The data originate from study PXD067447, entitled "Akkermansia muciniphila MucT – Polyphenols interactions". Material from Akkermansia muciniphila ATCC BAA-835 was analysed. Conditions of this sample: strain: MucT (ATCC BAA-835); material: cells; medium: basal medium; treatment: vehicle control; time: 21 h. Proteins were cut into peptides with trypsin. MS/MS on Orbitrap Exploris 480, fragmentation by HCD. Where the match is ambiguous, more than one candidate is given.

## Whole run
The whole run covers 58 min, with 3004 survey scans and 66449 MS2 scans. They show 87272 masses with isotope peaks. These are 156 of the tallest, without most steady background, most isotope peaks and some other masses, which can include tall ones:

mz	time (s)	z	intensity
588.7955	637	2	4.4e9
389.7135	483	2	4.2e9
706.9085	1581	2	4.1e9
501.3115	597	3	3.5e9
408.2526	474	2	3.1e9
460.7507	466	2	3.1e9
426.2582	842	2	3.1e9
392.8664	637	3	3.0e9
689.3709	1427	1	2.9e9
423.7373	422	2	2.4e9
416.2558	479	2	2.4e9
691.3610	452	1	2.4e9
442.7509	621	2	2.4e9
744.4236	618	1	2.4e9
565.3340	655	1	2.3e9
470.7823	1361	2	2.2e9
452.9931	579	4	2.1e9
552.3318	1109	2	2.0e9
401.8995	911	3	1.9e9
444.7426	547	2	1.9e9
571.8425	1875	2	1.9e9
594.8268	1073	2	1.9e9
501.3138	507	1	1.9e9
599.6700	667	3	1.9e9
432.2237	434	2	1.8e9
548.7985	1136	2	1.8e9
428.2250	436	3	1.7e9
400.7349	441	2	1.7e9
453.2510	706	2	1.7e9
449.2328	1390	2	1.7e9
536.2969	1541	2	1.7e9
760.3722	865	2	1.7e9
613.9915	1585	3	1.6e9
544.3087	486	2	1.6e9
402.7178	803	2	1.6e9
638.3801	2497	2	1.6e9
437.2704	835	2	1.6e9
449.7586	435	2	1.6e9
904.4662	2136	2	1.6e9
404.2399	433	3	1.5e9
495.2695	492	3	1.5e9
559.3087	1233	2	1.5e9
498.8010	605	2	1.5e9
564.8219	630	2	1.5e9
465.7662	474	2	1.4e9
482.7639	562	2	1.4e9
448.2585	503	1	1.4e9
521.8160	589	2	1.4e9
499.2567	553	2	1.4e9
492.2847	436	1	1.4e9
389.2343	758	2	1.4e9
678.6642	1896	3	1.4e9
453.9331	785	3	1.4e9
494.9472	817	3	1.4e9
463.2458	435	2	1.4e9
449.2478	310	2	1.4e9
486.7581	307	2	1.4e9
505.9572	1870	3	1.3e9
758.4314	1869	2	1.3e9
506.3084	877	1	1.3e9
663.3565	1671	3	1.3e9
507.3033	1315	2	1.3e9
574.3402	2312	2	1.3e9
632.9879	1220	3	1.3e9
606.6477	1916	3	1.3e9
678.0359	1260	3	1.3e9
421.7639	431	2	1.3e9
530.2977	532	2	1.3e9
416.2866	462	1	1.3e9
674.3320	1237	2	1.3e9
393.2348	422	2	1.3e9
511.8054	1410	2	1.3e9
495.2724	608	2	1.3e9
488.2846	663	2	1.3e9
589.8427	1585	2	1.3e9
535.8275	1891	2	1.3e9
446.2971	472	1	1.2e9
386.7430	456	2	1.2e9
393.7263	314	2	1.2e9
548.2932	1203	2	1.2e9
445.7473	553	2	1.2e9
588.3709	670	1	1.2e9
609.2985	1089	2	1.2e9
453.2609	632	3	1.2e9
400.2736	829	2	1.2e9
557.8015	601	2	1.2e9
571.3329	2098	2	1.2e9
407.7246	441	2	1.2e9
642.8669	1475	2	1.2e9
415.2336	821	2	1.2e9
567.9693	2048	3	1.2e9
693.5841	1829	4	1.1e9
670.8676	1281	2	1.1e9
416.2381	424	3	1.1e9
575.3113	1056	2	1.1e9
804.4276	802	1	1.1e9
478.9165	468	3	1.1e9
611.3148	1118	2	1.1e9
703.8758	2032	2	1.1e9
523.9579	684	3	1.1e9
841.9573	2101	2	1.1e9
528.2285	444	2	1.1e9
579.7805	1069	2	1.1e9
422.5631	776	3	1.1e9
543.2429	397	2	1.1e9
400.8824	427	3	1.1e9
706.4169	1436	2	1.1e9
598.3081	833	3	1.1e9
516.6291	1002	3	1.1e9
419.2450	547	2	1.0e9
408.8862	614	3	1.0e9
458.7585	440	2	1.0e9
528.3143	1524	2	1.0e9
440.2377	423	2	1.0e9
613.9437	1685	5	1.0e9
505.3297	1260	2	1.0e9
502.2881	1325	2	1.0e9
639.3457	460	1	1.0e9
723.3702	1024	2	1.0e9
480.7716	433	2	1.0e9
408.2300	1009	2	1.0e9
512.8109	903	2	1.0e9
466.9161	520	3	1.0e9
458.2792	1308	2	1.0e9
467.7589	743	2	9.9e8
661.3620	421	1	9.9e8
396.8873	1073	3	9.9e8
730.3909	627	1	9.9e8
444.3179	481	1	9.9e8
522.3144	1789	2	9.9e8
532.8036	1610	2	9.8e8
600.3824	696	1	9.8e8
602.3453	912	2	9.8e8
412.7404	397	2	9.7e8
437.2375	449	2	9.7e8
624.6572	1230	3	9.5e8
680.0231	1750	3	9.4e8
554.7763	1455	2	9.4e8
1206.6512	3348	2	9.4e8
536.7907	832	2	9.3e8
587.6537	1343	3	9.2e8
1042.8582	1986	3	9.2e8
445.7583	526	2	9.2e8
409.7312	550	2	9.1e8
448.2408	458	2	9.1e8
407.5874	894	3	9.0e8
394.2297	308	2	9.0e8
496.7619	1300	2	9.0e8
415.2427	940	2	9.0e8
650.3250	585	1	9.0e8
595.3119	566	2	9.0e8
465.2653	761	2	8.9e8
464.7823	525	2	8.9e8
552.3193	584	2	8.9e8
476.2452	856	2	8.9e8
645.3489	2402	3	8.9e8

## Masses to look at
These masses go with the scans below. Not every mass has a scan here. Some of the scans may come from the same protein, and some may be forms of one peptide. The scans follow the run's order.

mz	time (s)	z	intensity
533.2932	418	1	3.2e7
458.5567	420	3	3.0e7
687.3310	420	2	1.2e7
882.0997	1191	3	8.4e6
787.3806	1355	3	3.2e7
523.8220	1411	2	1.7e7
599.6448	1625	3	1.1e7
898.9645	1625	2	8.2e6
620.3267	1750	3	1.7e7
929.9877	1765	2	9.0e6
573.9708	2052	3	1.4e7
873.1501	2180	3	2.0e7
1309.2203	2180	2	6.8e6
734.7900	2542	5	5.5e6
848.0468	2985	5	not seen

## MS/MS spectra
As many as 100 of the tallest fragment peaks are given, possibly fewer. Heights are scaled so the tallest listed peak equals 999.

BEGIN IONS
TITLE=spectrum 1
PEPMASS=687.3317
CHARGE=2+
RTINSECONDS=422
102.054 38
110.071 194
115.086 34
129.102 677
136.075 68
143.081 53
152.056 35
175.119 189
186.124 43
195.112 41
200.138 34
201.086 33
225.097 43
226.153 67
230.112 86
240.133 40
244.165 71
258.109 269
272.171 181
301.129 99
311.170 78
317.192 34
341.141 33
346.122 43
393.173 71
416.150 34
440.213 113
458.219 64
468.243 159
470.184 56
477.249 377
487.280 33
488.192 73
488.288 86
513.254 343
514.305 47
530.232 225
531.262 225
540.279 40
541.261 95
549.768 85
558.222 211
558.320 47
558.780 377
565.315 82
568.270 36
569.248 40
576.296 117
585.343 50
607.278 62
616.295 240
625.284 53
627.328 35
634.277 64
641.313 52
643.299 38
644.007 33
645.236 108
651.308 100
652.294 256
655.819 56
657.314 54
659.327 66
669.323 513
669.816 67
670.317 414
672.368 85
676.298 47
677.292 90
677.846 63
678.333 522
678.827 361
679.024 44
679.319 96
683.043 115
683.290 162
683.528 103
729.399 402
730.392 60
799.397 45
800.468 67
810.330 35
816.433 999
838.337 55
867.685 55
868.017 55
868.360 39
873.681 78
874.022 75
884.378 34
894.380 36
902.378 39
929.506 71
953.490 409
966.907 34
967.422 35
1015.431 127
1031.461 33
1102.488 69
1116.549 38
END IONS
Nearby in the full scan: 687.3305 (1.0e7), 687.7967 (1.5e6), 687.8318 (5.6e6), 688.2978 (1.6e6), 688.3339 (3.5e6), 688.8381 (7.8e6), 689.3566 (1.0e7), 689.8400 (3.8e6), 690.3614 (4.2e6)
Candidate: AADYHSGSANKPR
Chance of being right: 99%
Other contenders: none found
From: Glycosyl transferase family 51 (Amuc_2122, B2UPQ3)
Peak labels:
| m/z | ion |
|---|---|
| 110.07 | immonium H |
| 115.09 | a2 |
| 136.08 | immonium Y |
| 143.08 | b2 |
| 175.12 | y1 |
| 225.10 | int. HS |
| 226.15 | int. KP |
| 230.11 | a3 |
| 258.11 | b3 |
| 272.17 | y2 |
| 301.13 | int. YH |
| 468.24 | y9-H2O 2+ |
| 477.25 | y9 2+ |
| 514.31 | y4 |
| 530.23 | a5 |
| 549.77 | y10-H2O 2+ |
| 558.22 | b5 |
| 558.78 | y10 2+ |
| 585.34 | y5 |
| 607.28 | y11-H2O 2+ |
| 616.30 | y11 2+ |
| 643.30 | y12-NH3 2+ |
| 672.37 | y6 |
| 678.33 | p-H2O 2+ |
| 678.83 | p-NH3 2+ |
| 729.40 | y7 |
| 799.40 | y8-NH3 |
| 816.43 | y8 |
| 953.49 | y9 |
| 1102.49 | b11 |
| 1116.55 | y10 |

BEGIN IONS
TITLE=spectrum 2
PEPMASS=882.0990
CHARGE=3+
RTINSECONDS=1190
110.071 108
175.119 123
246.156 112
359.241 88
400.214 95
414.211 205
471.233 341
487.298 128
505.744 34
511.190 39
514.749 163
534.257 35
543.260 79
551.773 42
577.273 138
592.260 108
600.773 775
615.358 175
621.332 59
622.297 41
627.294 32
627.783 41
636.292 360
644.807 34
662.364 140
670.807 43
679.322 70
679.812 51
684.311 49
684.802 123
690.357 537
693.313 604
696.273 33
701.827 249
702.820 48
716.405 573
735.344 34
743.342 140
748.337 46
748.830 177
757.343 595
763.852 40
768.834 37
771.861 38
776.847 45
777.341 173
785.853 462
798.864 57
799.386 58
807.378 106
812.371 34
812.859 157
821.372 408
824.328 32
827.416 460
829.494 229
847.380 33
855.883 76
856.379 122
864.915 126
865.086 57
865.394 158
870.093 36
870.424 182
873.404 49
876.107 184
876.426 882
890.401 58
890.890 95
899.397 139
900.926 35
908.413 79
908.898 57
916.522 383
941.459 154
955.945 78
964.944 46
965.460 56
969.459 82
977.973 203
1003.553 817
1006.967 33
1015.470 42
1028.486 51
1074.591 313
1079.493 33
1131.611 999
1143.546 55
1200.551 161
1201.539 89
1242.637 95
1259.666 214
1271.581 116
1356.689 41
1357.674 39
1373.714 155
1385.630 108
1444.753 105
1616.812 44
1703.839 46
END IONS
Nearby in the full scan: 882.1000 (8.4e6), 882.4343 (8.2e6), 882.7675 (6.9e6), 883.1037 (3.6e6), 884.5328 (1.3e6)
Candidate: AGREYIHNSGDANQGASSITQQLAR
Chance of being right: 99%
Other contenders: none found
From: Glycosyl transferase family 51 (Amuc_2122, B2UPQ3)
Peak labels:
| m/z | ion |
|---|---|
| 110.07 | immonium H |
| 175.12 | y1 |
| 246.16 | y2 |
| 359.24 | y3 |
| 414.21 | b4 |
| 471.23 | b8 2+ |
| 487.30 | y4 |
| 505.74 | b9-H2O 2+ |
| 514.75 | b9 2+ |
| 534.26 | b10-H2O 2+ |
| 543.26 | b10 2+ |
| 577.27 | b5 |
| 592.26 | b11-NH3 2+ |
| 600.77 | b11 2+ |
| 615.36 | y5 |
| 621.33 | y12-H2O 2+ |
| 627.78 | b12-NH3 2+ |
| 636.29 | b12 2+ |
| 662.36 | a6 |
| 684.31 | b13-H2O 2+ |
| 684.80 | b13-NH3 2+ |
| 690.36 | b6 |
| 693.31 | b13 2+ |
| 716.41 | y6 |
| 748.34 | b14-H2O 2+ |
| 748.83 | b14-NH3 2+ |
| 757.34 | b14 2+ |
| 776.85 | b15-H2O 2+ |
| 777.34 | b15-NH3 2+ |
| 785.85 | b15 2+ |
| 812.37 | b16-H2O 2+ |
| 812.86 | b16-NH3 2+ |
| 821.37 | b16 2+ |
| 827.42 | b7 |
| 829.49 | y7 |
| 855.88 | b17-H2O 2+ |
| 856.38 | b17-NH3 2+ |
| 876.43 | p-NH3 3+ |
| 899.40 | b18-H2O 2+ |
| 900.93 | y18-NH3 2+ |
| 908.41 | b18 2+ |
| 916.52 | y8 |
| 941.46 | b8 |
| 955.95 | b19-H2O 2+ |
| 964.94 | b19 2+ |
| 969.46 | y19-NH3 2+ |
| 977.97 | y19 2+ |
| 1003.55 | y9 |
| 1015.47 | b20 2+ |
| 1028.49 | b9 |
| 1074.59 | y10 |
| 1079.49 | b21 2+ |
| 1131.61 | y11 |
| 1200.55 | b11 |
| 1242.64 | y12-NH3 |
| 1259.67 | y12 |
| 1271.58 | b12 |
| 1356.69 | y13-NH3 |
| 1373.71 | y13 |
| 1385.63 | b13 |
| 1444.75 | y14 |
| 1616.81 | y16 |
| 1703.84 | y17 |

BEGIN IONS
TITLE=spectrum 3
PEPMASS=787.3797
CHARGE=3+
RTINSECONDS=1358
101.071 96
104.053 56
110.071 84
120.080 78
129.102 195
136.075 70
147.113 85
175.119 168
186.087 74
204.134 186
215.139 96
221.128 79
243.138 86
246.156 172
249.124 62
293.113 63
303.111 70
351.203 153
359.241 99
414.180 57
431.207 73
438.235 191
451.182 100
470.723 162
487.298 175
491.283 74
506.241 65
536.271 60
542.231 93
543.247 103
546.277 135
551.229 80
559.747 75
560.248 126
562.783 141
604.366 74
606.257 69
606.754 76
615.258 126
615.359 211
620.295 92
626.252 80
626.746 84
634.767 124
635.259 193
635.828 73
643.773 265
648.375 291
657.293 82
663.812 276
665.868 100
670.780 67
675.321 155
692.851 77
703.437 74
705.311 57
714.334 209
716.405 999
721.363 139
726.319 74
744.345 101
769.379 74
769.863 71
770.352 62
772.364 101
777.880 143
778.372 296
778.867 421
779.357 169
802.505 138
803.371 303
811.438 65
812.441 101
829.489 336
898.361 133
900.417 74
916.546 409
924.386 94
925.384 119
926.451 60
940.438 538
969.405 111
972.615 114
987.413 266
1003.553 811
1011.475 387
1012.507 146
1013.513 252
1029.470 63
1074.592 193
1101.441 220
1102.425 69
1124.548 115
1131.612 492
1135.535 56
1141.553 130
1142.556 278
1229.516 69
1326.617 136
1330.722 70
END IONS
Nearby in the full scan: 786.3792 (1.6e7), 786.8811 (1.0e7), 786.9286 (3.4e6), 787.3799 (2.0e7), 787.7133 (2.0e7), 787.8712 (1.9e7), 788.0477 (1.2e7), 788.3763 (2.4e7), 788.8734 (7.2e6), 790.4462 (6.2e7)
Compared with scan 2, the neutral mass is about 284.16 Da lighter. Recurring here: that scan's y3, y4, y5, y6, y7, y9, y10 and y11. Shifted by that mass, divided by the ion's charge: scan 2's b5 to 293.11 (b2 here), b8 to 657.29 (b5 here), b12 to 987.41 (b9 here), b13 2+ to 551.23 (b10 2+ here), b14 2+ to 615.26 (b11 2+ here).
Candidate: EYIHNSGDANQGASSITQQLAR
Chance of being right: 75%
Other contenders: EYLHNSGDANQGASSITQQLAR (confidence 20%)
From: Glycosyl transferase family 51 (Amuc_2122, B2UPQ3)
Peak labels under the best match:
| m/z | ion |
|---|---|
| 101.07 | immonium Q |
| 110.07 | immonium H |
| 136.08 | immonium Y |
| 175.12 | y1 |
| 246.16 | y2 |
| 293.11 | b2 |
| 359.24 | y3 |
| 487.30 | y4 |
| 542.23 | b10-H2O 2+ |
| 551.23 | b10 2+ |
| 606.26 | b11-H2O 2+ |
| 606.75 | b11-NH3 2+ |
| 615.26 | b11 2+ |
| 615.36 | y5 |
| 634.77 | b12-H2O 2+ |
| 635.26 | b12-NH3 2+ |
| 643.77 | b12 2+ |
| 657.29 | b5 |
| 670.78 | b13-NH3 2+ |
| 716.41 | y6 |
| 726.32 | b6-H2O |
| 829.49 | y7 |
| 898.36 | b8-H2O |
| 969.41 | b9-H2O |
| 987.41 | b9 |
| 1003.55 | y9 |
| 1074.59 | y10 |
| 1131.61 | y11 |
| 1229.52 | b11 |
Further peaks fit a co-eluting peptide: MGNKESNYPLSFGK, 2+, precursor 786.38. Ions: y1 147.11, y2 204.13, b3 303.11, y3 351.20, b4 431.21, y4 438.24, b5 560.25, y6 648.38, y7 811.44, b8 924.39, y9 1012.51, y10 1141.55

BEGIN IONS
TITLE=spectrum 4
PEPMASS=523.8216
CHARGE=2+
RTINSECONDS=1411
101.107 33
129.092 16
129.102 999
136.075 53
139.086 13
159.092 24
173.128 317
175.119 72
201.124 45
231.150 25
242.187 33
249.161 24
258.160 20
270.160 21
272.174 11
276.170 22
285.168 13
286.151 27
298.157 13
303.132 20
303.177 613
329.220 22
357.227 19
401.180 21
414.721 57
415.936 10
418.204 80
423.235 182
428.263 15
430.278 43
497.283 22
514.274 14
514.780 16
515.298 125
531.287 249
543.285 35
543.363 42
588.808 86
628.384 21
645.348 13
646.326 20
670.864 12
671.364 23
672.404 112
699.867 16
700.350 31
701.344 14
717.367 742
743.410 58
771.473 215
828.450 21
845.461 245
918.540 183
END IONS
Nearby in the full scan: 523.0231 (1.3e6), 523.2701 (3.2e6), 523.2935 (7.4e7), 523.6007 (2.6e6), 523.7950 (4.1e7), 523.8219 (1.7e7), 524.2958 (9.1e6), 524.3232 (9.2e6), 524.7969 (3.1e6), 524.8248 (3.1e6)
Candidate: KFVEIALAR
Chance of being right: 99%
Other contenders: none found
From: Glycosyl transferase family 51 (Amuc_2122, B2UPQ3)
Peak labels:
| m/z | ion |
|---|---|
| 101.11 | a1 |
| 175.12 | y1 |
| 258.16 | b2-H2O |
| 276.17 | b2 |
| 357.23 | b3-H2O |
| 430.28 | y4 |
| 543.36 | y5 |
| 672.40 | y6 |
| 771.47 | y7 |
| 918.54 | y8 |
Further peaks fit a co-eluting peptide: SLKWLDQR, 2+, precursor 523.29. Ions: b2 201.12, y2 303.18, b3 329.22, y3 418.20, b4 515.30, y4 531.29, b5 628.38, y5 717.37, b6 743.41, y6 845.46

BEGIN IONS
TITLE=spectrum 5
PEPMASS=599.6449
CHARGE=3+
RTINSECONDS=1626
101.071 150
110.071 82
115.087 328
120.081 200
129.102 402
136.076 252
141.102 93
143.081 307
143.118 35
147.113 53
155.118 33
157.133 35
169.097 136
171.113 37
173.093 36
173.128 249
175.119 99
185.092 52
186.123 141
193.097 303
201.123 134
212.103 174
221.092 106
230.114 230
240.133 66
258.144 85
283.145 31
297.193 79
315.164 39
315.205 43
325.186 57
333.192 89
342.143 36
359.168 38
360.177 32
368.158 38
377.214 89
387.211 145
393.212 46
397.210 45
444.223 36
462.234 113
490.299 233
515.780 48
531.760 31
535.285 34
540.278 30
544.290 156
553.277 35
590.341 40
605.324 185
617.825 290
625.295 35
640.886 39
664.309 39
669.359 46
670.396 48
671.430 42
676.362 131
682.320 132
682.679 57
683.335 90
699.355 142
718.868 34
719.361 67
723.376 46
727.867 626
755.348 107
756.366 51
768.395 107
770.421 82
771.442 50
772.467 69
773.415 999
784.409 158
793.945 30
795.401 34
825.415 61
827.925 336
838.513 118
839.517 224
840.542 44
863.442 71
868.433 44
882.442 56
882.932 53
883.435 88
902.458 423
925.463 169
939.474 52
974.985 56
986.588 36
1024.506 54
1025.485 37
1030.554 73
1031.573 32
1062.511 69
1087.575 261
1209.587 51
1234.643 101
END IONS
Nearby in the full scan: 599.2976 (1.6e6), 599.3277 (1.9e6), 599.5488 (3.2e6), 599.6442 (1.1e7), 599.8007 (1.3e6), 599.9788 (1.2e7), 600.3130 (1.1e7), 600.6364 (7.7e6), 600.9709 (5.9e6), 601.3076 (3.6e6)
Candidate: AASLGYFGKEPADLTTR
Chance of being right: 99%
Other contenders: none found
From: Glycosyl transferase family 51 (Amuc_2122, B2UPQ3)
Peak labels:
| m/z | ion |
|---|---|
| 115.09 | a2 |
| 120.08 | immonium F |
| 136.08 | immonium Y |
| 141.10 | int. PA-CO |
| 143.08 | b2 |
| 143.12 | int. LG-CO |
| 169.10 | int. PA |
| 171.11 | int. LG |
| 173.13 | int. SL-CO |
| 175.12 | y1 |
| 186.12 | int. GK |
| 193.10 | int. GY-CO |
| 201.12 | int. SL |
| 212.10 | b3-H2O |
| 221.09 | int. GY |
| 230.11 | b3 |
| 240.13 | int. KE-H2O |
| 258.14 | int. KE |
| 315.16 | int. GKE |
| 325.19 | b4-H2O |
| 333.19 | int. FGK |
| 368.16 | int. GYF |
| 377.21 | y3 |
| 387.21 | y7 2+ |
| 397.21 | int. PADL |
| 462.23 | int. FGKE |
| 490.30 | y4 |
| 515.78 | y9 2+ |
| 535.29 | y10-H2O 2+ |
| 544.29 | y10 2+ |
| 605.32 | y5 |
| 617.83 | y11 2+ |
| 676.36 | y6 |
| 699.36 | y12 2+ |
| 718.87 | y13-H2O 2+ |
| 719.36 | y13-NH3 2+ |
| 727.87 | y13 2+ |
| 773.42 | y7 |
| 784.41 | y14 2+ |
| 827.93 | y15 2+ |
| 863.44 | y16 2+ |
| 902.46 | y8 |
| 1024.51 | b10 |
| 1030.55 | y9 |
| 1087.58 | y10 |
| 1234.64 | y11 |

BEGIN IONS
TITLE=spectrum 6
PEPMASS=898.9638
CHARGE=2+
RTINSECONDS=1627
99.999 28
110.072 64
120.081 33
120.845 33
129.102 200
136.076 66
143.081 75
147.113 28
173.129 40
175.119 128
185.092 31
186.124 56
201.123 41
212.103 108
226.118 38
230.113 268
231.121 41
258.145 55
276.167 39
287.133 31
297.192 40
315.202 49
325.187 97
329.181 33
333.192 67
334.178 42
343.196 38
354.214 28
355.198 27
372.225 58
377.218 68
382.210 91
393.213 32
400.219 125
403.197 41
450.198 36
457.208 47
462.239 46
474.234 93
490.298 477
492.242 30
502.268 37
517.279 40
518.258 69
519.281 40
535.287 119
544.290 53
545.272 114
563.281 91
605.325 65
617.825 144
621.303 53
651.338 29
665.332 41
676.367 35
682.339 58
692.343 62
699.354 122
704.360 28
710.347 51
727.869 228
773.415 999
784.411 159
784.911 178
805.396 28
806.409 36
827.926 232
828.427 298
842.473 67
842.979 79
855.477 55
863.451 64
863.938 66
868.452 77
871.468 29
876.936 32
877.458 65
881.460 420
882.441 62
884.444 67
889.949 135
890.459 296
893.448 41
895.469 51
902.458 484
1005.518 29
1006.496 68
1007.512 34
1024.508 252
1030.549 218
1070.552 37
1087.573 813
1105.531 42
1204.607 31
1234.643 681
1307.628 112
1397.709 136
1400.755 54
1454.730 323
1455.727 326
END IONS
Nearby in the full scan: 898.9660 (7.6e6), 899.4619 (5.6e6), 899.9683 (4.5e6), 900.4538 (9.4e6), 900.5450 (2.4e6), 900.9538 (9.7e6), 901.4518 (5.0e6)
The same neutral mass as scan 5, at another charge and at about the same time. Shared peaks include scan 5's y10 2+, y11, y11 2+, y12 2+, y13 2+, y14 2+, y15 2+ and y16 2+.
Candidate: AASLGYFGKEPADLTTR
Chance of being right: 99%
Other contenders: none found
From: Glycosyl transferase family 51 (Amuc_2122, B2UPQ3)
Peak labels:
| m/z | ion |
|---|---|
| 120.08 | immonium F |
| 136.08 | immonium Y |
| 143.08 | b2 |
| 173.13 | int. SL-CO |
| 175.12 | y1 |
| 186.12 | int. GK |
| 201.12 | int. SL |
| 212.10 | b3-H2O |
| 230.11 | b3 |
| 258.15 | int. KE |
| 276.17 | y2 |
| 315.20 | a4 |
| 325.19 | b4-H2O |
| 329.18 | int. ASLG |
| 333.19 | int. FGK |
| 334.18 | int. LGY |
| 343.20 | b4 |
| 355.20 | int. KEP |
| 372.23 | a5 |
| 377.22 | y3 |
| 382.21 | b5-H2O |
| 400.22 | b5 |
| 490.30 | y4 |
| 535.29 | y10-H2O 2+ |
| 544.29 | y10 2+ |
| 545.27 | b6-H2O |
| 563.28 | b6 |
| 605.33 | y5 |
| 617.83 | y11 2+ |
| 676.37 | y6 |
| 692.34 | b7-H2O |
| 699.35 | y12 2+ |
| 710.35 | b7 |
| 727.87 | y13 2+ |
| 773.42 | y7 |
| 784.41 | y14 2+ |
| 784.91 | y14 2+ isotope |
| 827.93 | y15 2+ |
| 828.43 | y15 2+ isotope |
| 863.45 | y16 2+ |
| 877.46 | b9-H2O |
| 884.44 | y8-H2O |
| 889.95 | p-H2O 2+ |
| 895.47 | b9 |
| 902.46 | y8 |
| 1006.50 | b10-H2O |
| 1024.51 | b10 |
| 1030.55 | y9 |
| 1070.55 | y10-NH3 |
| 1087.57 | y10 |
| 1234.64 | y11 |
| 1307.63 | b13 |
| 1397.71 | y12 |
| 1454.73 | y13 |
| 1455.73 | y13 isotope |

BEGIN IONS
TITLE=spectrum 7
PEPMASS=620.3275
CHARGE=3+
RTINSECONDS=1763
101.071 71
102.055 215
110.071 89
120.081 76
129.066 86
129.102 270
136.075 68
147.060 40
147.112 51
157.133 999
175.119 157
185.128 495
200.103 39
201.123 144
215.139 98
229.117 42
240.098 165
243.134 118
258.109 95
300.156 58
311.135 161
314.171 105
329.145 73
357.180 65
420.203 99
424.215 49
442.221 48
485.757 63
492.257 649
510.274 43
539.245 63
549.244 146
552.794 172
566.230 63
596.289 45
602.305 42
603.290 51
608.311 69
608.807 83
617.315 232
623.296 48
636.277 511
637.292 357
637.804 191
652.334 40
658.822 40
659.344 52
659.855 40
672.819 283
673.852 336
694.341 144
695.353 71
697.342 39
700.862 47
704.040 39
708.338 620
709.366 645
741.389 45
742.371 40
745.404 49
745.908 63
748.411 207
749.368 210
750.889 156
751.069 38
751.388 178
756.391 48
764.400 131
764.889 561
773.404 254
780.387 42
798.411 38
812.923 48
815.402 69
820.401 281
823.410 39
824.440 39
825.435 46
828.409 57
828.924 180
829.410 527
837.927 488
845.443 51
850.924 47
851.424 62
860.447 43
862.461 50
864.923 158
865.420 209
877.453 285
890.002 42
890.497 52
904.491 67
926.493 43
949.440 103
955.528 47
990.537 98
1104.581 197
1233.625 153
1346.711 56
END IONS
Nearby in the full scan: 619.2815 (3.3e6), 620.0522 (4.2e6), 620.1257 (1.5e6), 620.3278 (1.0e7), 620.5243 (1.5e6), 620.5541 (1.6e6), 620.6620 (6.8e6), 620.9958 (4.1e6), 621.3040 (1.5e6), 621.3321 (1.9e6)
Candidate: ALEQALENIEKQPGYR
Chance of being right: 99%
Other contenders: none found
From: Glycosyl transferase family 51 (Amuc_2122, B2UPQ3)
Peak labels:
| m/z | ion |
|---|---|
| 101.07 | immonium Q |
| 102.06 | immonium E |
| 136.08 | immonium Y |
| 157.13 | a2 |
| 175.12 | y1 |
| 185.13 | b2 |
| 200.10 | int. QA |
| 215.14 | int. LE-CO |
| 240.10 | int. EQ-H2O |
| 243.13 | int. LE |
| 258.11 | int. EQ |
| 311.14 | int. EQA-H2O |
| 314.17 | b3 |
| 329.15 | int. EQA |
| 424.22 | b4-H2O |
| 492.26 | y4 |
| 552.79 | y9 2+ |
| 603.29 | y5-NH3 |
| 608.31 | y10-H2O 2+ |
| 608.81 | y10-NH3 2+ |
| 617.32 | y10 2+ |
| 673.85 | y11 2+ |
| 700.86 | y12-NH3 2+ |
| 748.41 | y6 |
| 764.40 | y13-H2O 2+ |
| 764.89 | y13-NH3 2+ |
| 773.40 | y13 2+ |
| 828.92 | y14-H2O 2+ |
| 829.41 | y14-NH3 2+ |
| 837.93 | y14 2+ |
| 851.42 | b8-H2O |
| 877.45 | y7 |
| 990.54 | y8 |
| 1104.58 | y9 |
| 1233.63 | y10 |
| 1346.71 | y11 |

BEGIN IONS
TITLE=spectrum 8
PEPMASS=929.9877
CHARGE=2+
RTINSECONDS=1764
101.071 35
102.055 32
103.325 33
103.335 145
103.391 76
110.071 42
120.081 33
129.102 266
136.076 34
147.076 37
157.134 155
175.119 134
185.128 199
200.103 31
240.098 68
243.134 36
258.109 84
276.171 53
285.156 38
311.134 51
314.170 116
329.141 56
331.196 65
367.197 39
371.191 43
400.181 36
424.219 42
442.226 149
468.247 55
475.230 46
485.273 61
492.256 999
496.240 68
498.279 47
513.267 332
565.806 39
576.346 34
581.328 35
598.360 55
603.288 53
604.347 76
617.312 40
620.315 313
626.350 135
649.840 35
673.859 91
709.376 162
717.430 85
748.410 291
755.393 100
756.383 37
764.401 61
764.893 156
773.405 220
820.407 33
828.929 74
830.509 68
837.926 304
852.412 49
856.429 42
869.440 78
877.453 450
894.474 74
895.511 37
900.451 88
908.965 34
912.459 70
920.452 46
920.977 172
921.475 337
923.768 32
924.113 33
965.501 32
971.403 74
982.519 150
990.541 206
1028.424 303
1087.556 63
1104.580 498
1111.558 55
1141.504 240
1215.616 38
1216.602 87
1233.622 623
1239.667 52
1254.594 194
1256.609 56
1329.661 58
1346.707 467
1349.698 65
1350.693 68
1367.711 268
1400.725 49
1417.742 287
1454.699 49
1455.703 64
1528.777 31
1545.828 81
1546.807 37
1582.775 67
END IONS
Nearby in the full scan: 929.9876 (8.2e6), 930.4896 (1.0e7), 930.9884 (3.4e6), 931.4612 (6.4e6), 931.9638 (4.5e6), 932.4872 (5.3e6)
Same neutral mass as scan 7, at another charge and at about the same time. Shared peaks include scan 7's y8, y9, y10, y10 2+, y11, y11 2+, y13 2+ and y14 2+.
Candidate: ALEQALENIEKQPGYR
Chance of being right: 99%
Other contenders: none found
From: Glycosyl transferase family 51 (Amuc_2122, B2UPQ3)
Peak labels:
| m/z | ion |
|---|---|
| 101.07 | immonium Q |
| 102.06 | immonium E |
| 136.08 | immonium Y |
| 157.13 | a2 |
| 175.12 | y1 |
| 185.13 | b2 |
| 200.10 | int. QA |
| 240.10 | int. EQ-H2O |
| 243.13 | int. LE |
| 258.11 | int. EQ |
| 314.17 | b3 |
| 371.19 | int. LEQ |
| 424.22 | b4-H2O |
| 442.23 | b4 |
| 475.23 | y4-NH3 |
| 485.27 | a5 |
| 492.26 | y4 |
| 496.24 | b5-NH3 |
| 513.27 | b5 |
| 603.29 | y5-NH3 |
| 617.31 | y10 2+ |
| 620.32 | y5 |
| 626.35 | b6 |
| 673.86 | y11 2+ |
| 709.38 | y12 2+ |
| 748.41 | y6 |
| 755.39 | b7 |
| 764.40 | y13-H2O 2+ |
| 764.89 | y13-NH3 2+ |
| 773.41 | y13 2+ |
| 837.93 | y14 2+ |
| 852.41 | b8-NH3 |
| 869.44 | b8 |
| 877.45 | y7 |
| 894.47 | y15 2+ |
| 920.98 | p-H2O 2+ |
| 921.48 | p-NH3 2+ |
| 965.50 | b9-NH3 |
| 982.52 | b9 |
| 990.54 | y8 |
| 1087.56 | y9-NH3 |
| 1104.58 | y9 |
| 1111.56 | b10 |
| 1215.62 | y10-H2O |
| 1216.60 | y10-NH3 |
| 1233.62 | y10 |
| 1239.67 | b11 |
| 1346.71 | y11 |
| 1349.70 | b12-H2O |
| 1350.69 | b12-NH3 |
| 1367.71 | b12 |
| 1400.73 | y12-NH3 |
| 1417.74 | y12 |
| 1528.78 | y13-NH3 |
Further peaks fit a co-eluting peptide: FKGASIILGGSNFGCGSSR, 2+, precursor 929.47. Ions: b2 276.17, b6 604.35, b7 717.43, b8 830.51, y10 971.40, y11 1028.42, y12 1141.50, y13 1254.59, y15 1454.70

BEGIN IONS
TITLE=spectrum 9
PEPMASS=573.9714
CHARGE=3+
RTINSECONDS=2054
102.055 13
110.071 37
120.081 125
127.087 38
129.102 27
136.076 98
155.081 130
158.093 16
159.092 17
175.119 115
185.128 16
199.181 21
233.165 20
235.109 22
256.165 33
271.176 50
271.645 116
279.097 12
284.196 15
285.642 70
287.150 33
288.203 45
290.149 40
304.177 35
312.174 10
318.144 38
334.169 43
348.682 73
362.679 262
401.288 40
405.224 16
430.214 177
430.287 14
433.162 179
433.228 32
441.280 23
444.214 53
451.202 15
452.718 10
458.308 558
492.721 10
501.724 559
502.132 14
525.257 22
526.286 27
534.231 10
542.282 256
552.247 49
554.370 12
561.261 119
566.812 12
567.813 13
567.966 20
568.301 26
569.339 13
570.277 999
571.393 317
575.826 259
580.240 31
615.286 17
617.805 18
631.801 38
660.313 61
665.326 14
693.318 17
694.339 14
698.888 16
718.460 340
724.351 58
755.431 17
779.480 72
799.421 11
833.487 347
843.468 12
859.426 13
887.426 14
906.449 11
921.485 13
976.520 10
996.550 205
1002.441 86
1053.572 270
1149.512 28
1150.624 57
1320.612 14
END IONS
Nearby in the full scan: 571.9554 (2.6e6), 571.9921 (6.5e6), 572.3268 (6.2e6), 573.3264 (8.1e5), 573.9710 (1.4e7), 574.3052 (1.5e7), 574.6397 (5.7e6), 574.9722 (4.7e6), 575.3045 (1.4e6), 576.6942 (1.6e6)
Candidate: FREHPGYDFLGILR
Chance of being right: 99%
Other contenders: none found
From: Glycosyl transferase family 51 (Amuc_2122, B2UPQ3)
Peak labels:
| m/z | ion |
|---|---|
| 102.06 | immonium E |
| 110.07 | immonium H |
| 120.08 | immonium F |
| 127.09 | int. PG-CO |
| 136.08 | immonium Y |
| 155.08 | int. PG |
| 158.09 | y1-NH3 |
| 175.12 | y1 |
| 271.18 | y2-NH3 |
| 279.10 | int. YD |
| 284.20 | int. LGI |
| 285.64 | b4 2+ |
| 287.15 | b2-NH3 |
| 288.20 | y2 |
| 304.18 | b2 |
| 318.14 | int. PGY |
| 334.17 | b5 2+ |
| 362.68 | b6 2+ |
| 401.29 | y3 |
| 405.22 | a3 |
| 441.28 | y4-NH3 |
| 444.21 | b7 2+ |
| 458.31 | y4 |
| 492.72 | b8-H2O 2+ |
| 501.72 | b8 2+ |
| 542.28 | a4 |
| 554.37 | y5-NH3 |
| 566.81 | y10-H2O 2+ |
| 567.97 | p-H2O 3+ |
| 568.30 | p-H2O 3+ isotope |
| 570.28 | b4 |
| 571.39 | y5 |
| 580.24 | int. PGYDF |
| 631.80 | b10 2+ |
| 660.31 | b11 2+ |
| 718.46 | y6 |
| 724.35 | b6 |
| 833.49 | y7 |
| 996.55 | y8 |
| 1002.44 | b8 |
| 1053.57 | y9 |
| 1149.51 | b9 |
| 1150.62 | y10 |

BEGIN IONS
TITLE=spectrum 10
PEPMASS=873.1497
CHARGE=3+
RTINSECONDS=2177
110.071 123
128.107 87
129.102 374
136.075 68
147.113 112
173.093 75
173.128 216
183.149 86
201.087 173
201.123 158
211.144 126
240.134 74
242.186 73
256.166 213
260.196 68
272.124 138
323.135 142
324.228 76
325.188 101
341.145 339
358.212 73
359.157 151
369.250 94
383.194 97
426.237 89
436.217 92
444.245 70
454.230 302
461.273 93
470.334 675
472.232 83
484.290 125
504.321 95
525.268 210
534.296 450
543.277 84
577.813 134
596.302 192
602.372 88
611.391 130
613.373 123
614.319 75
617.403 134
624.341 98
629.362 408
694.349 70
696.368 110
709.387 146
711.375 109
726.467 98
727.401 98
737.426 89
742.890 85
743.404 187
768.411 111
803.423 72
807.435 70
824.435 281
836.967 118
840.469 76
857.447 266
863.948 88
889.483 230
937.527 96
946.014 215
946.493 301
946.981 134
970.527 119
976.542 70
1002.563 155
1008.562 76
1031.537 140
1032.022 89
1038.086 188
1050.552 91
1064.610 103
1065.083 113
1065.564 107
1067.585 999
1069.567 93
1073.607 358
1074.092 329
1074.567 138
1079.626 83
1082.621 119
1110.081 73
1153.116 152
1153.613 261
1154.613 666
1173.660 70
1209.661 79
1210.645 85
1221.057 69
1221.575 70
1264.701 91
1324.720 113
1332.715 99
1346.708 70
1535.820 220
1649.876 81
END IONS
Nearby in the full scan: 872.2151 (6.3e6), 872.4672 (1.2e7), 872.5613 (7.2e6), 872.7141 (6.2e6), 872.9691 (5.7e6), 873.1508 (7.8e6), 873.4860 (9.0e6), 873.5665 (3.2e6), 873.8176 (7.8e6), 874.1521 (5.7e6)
Candidate: EAASIAALIKNPNGLSPLNNPASNLK
Chance of being right: 99%
Other contenders: none found
From: Glycosyl transferase family 51 (Amuc_2122, B2UPQ3)
Peak labels:
| m/z | ion |
|---|---|
| 129.10 | y1-H2O |
| 147.11 | y1 |
| 173.09 | a2 |
| 173.13 | int. SI-CO |
| 183.15 | int. PL-CO |
| 201.09 | b2 |
| 201.12 | int. SI |
| 211.14 | int. PL |
| 242.19 | y2-H2O |
| 256.17 | int. IAA |
| 260.20 | y2 |
| 272.12 | b3 |
| 325.19 | int. PLN |
| 341.15 | b4-H2O |
| 359.16 | b4 |
| 369.25 | int. IAAL |
| 444.25 | y4-NH3 |
| 454.23 | b5-H2O |
| 461.27 | y4 |
| 525.27 | b6-H2O |
| 534.30 | y10 2+ |
| 543.28 | b6 |
| 577.81 | y11 2+ |
| 596.30 | b7-H2O |
| 614.32 | b7 |
| 629.36 | y6 |
| 709.39 | b8-H2O |
| 711.38 | y14-NH3 2+ |
| 727.40 | b8 |
| 743.40 | y7 |
| 768.41 | y15 2+ |
| 857.45 | y8 |
| 889.48 | y17 2+ |
| 946.01 | y18 2+ |
| 970.53 | y9 |
| 1002.56 | y19 2+ |
| 1038.09 | y20 2+ |
| 1050.55 | y10-NH3 |
| 1064.61 | b11-H2O |
| 1065.08 | y21-NH3 2+ |
| 1067.59 | y10 |
| 1073.61 | y21 2+ |
| 1082.62 | b11 |
| 1154.61 | y11 |
| 1173.66 | y23 2+ |
| 1324.72 | y13 |
| 1332.72 | b14-H2O |
| 1535.82 | y15 |
| 1649.88 | y16 |

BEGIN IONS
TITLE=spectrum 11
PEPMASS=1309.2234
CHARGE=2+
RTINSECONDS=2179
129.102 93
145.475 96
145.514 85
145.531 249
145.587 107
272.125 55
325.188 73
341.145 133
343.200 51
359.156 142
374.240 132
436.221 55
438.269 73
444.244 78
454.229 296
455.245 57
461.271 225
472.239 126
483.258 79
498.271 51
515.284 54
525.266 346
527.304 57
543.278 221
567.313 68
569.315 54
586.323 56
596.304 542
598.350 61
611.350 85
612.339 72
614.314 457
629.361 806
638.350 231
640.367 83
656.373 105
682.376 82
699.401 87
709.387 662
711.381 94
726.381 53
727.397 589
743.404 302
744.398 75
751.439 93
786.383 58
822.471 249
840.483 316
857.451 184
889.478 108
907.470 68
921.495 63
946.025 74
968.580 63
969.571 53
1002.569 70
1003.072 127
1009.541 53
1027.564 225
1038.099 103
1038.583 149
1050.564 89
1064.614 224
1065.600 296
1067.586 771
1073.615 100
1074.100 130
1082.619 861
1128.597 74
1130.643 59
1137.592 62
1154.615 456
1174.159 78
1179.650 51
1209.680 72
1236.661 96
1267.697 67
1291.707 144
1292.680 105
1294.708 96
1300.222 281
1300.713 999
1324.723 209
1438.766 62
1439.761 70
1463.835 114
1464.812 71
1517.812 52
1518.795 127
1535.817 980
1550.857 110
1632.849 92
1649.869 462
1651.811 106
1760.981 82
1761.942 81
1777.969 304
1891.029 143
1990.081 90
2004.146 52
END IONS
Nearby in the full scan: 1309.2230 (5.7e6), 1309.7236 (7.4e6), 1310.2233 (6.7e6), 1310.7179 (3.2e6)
Same neutral mass as scan 10, in a different charge state and at about the same time. Recurring here: that scan's y11, y13, y15, y16, y17 2+, y18 2+, y19 2+ and y21 2+.
Candidate: EAASIAALIKNPNGLSPLNNPASNLK
Chance of being right: 99%
Other contenders: none found
From: Glycosyl transferase family 51 (Amuc_2122, B2UPQ3)
Peak labels:
| m/z | ion |
|---|---|
| 129.10 | y1-H2O |
| 272.13 | b3 |
| 325.19 | int. PLN |
| 341.15 | b4-H2O |
| 343.20 | int. AASI |
| 359.16 | b4 |
| 374.24 | y3 |
| 444.24 | y4-NH3 |
| 454.23 | b5-H2O |
| 461.27 | y4 |
| 472.24 | b5 |
| 483.26 | int. PASNL |
| 515.28 | y5-NH3 |
| 525.27 | b6-H2O |
| 543.28 | b6 |
| 586.32 | a7 |
| 596.30 | b7-H2O |
| 611.35 | y6-H2O |
| 612.34 | y6-NH3 |
| 614.31 | b7 |
| 629.36 | y6 |
| 638.35 | b13-H2O 2+ |
| 699.40 | a8 |
| 709.39 | b8-H2O |
| 711.38 | y14-NH3 2+ |
| 726.38 | y7-NH3 |
| 727.40 | b8 |
| 743.40 | y7 |
| 822.47 | b9-H2O |
| 840.48 | b9 |
| 857.45 | y8 |
| 889.48 | y17 2+ |
| 946.03 | y18 2+ |
| 968.58 | b10 |
| 1002.57 | y19 2+ |
| 1003.07 | y19 2+ isotope |
| 1050.56 | y10-NH3 |
| 1064.61 | b11-H2O |
| 1065.60 | b11-NH3 |
| 1067.59 | y10 |
| 1073.62 | y21 2+ |
| 1082.62 | b11 |
| 1137.59 | y11-NH3 |
| 1154.62 | y11 |
| 1267.70 | y12 |
| 1300.22 | p-H2O 2+ |
| 1300.71 | p-NH3 2+ |
| 1324.72 | y13 |
| 1438.77 | y14 |
| 1439.76 | y14 isotope |
| 1463.84 | b15 |
| 1517.81 | y15-H2O |
| 1518.80 | y15-NH3 |
| 1535.82 | y15 |
| 1550.86 | b16 |
| 1632.85 | y16-NH3 |
| 1649.87 | y16 |
| 1760.98 | b18 |
| 1777.97 | y17 |
| 1891.03 | y18 |
| 2004.15 | y19 |

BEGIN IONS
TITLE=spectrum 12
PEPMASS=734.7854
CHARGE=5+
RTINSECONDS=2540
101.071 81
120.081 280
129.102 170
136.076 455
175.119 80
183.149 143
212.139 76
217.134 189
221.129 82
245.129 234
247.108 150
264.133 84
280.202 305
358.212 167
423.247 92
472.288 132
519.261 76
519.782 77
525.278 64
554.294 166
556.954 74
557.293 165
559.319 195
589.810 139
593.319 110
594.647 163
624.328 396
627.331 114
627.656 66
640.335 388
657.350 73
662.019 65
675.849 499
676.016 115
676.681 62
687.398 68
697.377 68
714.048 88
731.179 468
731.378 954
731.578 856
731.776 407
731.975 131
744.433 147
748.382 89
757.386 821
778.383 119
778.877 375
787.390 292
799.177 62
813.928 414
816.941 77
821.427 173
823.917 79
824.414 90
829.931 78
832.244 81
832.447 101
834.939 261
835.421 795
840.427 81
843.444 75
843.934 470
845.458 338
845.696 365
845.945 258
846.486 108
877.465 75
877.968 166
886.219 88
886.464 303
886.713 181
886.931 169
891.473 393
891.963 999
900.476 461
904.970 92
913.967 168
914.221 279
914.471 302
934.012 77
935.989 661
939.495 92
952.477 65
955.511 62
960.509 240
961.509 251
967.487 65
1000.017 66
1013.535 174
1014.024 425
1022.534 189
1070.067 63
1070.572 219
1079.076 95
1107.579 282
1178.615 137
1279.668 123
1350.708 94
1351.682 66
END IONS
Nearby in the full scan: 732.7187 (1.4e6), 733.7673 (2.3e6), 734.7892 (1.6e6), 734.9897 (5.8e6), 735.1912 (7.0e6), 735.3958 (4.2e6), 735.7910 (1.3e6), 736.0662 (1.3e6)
Candidate: QYDAIRDGARPTGTAILPFLYATAFDTGKSPVTR
Chance of being right: 90%
Other contenders: none found
From: Glycosyl transferase family 51 (Amuc_2122, B2UPQ3)
Peak labels:
| m/z | ion |
|---|---|
| 101.07 | a1 |
| 120.08 | immonium F |
| 136.08 | immonium Y |
| 175.12 | y1 |
| 217.13 | int. PF-CO |
| 245.13 | int. PF |
| 264.13 | a2 |
| 358.21 | y3-NH3 |
| 423.25 | y8 2+ |
| 472.29 | y4 |
| 554.29 | y10 2+ |
| 559.32 | y5 |
| 589.81 | y11 2+ |
| 624.33 | y17 3+ |
| 640.34 | y12 2+ |
| 662.02 | y18 3+ |
| 675.85 | y13 2+ |
| 731.18 | p-H2O 5+ |
| 731.38 | p-NH3 5+ |
| 731.58 | p-NH3 5+ isotope |
| 731.78 | p-NH3 5+ 2nd isotope |
| 731.98 | p-NH3 5+ 3rd isotope |
| 744.43 | y7 |
| 748.38 | y14-H2O 2+ |
| 757.39 | y14 2+ |
| 778.38 | b15-H2O 2+ |
| 778.88 | b15-NH3 2+ |
| 787.39 | b15 2+ |
| 813.93 | y15 2+ |
| 835.42 | b16-NH3 2+ |
| 843.93 | b16 2+ |
| 891.47 | b17-H2O 2+ |
| 891.96 | b17-NH3 2+ |
| 900.48 | b17 2+ |
| 935.99 | y17 2+ |
| 960.51 | y9 |
| 961.51 | y9 isotope |
| 1013.54 | b19-H2O 2+ |
| 1014.02 | b19-NH3 2+ |
| 1022.53 | b19 2+ |
| 1070.07 | b20-H2O 2+ |
| 1070.57 | b20-NH3 2+ |
| 1079.08 | b20 2+ |
| 1107.58 | y10 |
| 1178.62 | y11 |
| 1279.67 | y12 |
| 1350.71 | y13 |

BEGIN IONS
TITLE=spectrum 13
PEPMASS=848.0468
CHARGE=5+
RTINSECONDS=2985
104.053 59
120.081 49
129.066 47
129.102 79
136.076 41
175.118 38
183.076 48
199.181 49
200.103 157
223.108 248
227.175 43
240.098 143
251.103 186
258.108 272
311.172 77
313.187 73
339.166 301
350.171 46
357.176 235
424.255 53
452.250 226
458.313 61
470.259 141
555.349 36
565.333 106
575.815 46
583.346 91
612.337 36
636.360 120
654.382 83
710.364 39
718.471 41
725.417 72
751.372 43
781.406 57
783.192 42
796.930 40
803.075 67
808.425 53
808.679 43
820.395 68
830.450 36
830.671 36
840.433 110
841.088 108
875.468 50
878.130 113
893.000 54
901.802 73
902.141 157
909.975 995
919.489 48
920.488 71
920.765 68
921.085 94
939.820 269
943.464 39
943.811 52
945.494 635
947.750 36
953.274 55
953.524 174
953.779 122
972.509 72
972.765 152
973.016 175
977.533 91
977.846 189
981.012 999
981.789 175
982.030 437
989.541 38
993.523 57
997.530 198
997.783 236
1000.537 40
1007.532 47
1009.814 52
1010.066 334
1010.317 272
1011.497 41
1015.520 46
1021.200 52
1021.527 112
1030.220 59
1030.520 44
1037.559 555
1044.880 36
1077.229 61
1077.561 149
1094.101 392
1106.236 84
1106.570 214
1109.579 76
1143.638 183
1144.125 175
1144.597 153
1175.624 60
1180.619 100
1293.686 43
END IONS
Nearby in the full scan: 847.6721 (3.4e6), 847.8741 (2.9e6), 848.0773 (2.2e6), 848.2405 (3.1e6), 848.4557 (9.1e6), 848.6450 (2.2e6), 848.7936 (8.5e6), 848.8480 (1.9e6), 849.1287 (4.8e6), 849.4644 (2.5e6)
Compared with scan 9, the neutral mass is about 2516.31 Da heavier. Recurring here: that scan's y1, y4 and y6.
Candidate: SYVTLDKISPAMINALIAQEDSRFREHPGYDFLGILR
Chance of being right: 90%
Other contenders: none found
From: Glycosyl transferase family 51 (Amuc_2122, B2UPQ3)
Peak labels:
| m/z | ion |
|---|---|
| 104.05 | immonium M |
| 120.08 | immonium F |
| 136.08 | immonium Y |
| 175.12 | y1 |
| 223.11 | a2 |
| 251.10 | b2 |
| 313.19 | int. IAQ |
| 350.17 | b3 |
| 452.25 | b8-NH3 2+ |
| 458.31 | y4 |
| 575.82 | y10 2+ |
| 718.47 | y6 |
| 840.43 | y21 3+ |
| 878.13 | y22 3+ |
| 901.80 | y23 3+ |
| 902.14 | y23 3+ isotope |
| 939.82 | y24 3+ |
| 973.02 | y16-H2O 2+ |
| 977.53 | y25 3+ |
| 982.03 | y16 2+ |
| 989.54 | b9-H2O |
| 1007.53 | b9 |
| 1021.20 | y26 3+ |
| 1021.53 | y26 3+ isotope |
| 1030.52 | y17-H2O 2+ |
| 1044.88 | y27 3+ |
| 1077.23 | y28 3+ |
| 1077.56 | y28 3+ isotope |
| 1106.24 | y29 3+ |
| 1106.57 | y29 3+ isotope |
| 1175.62 | b11 |
Further peaks fit a co-eluting peptide: EQVLLAAPEGELLAVMKDGTVGFR, 3+, precursor 848.45. Ions: b2 258.11, b3 357.18, b4 470.26, b5 583.35, b6 654.38, b7 725.42, y7 751.37, y10 1109.58, y11 1180.62

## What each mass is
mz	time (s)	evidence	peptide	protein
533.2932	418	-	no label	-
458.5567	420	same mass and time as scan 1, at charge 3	AADYHSGSANKPR	Glycosyl transferase family 51 (B2UPQ3)
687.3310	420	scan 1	AADYHSGSANKPR	Glycosyl transferase family 51 (B2UPQ3)
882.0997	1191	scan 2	AGREYIHNSGDANQGASSITQQLAR	Glycosyl transferase family 51 (B2UPQ3)
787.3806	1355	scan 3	EYIHNSGDANQGASSITQQLAR (I or L uncertain)	Glycosyl transferase family 51 (B2UPQ3)
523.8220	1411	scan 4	KFVEIALAR	Glycosyl transferase family 51 (B2UPQ3)
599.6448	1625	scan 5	AASLGYFGKEPADLTTR	Glycosyl transferase family 51 (B2UPQ3)
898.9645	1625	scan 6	AASLGYFGKEPADLTTR	Glycosyl transferase family 51 (B2UPQ3)
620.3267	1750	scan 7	ALEQALENIEKQPGYR	Glycosyl transferase family 51 (B2UPQ3)
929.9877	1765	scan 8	ALEQALENIEKQPGYR	Glycosyl transferase family 51 (B2UPQ3)
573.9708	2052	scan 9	FREHPGYDFLGILR	Glycosyl transferase family 51 (B2UPQ3)
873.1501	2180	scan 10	EAASIAALIKNPNGLSPLNNPASNLK	Glycosyl transferase family 51 (B2UPQ3)
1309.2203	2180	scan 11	EAASIAALIKNPNGLSPLNNPASNLK	Glycosyl transferase family 51 (B2UPQ3)
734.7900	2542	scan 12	QYDAIRDGARPTGTAILPFLYATAFDTGKSPVTR	Glycosyl transferase family 51 (B2UPQ3)
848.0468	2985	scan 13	SYVTLDKISPAMINALIAQEDSRFREHPGYDFLGILR	Glycosyl transferase family 51 (B2UPQ3)

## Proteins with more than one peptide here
- Scans 1, 2, 3, 4, 5, 6, 7, 8, 9, 10, 11, 12 and 13: 10 peptides of Glycosyl transferase family 51 (Amuc_2122, B2UPQ3). These scans cover residues 88-149, 169-177, 207-249, 330-345, 349-361 and 390-423 of its 829 residues.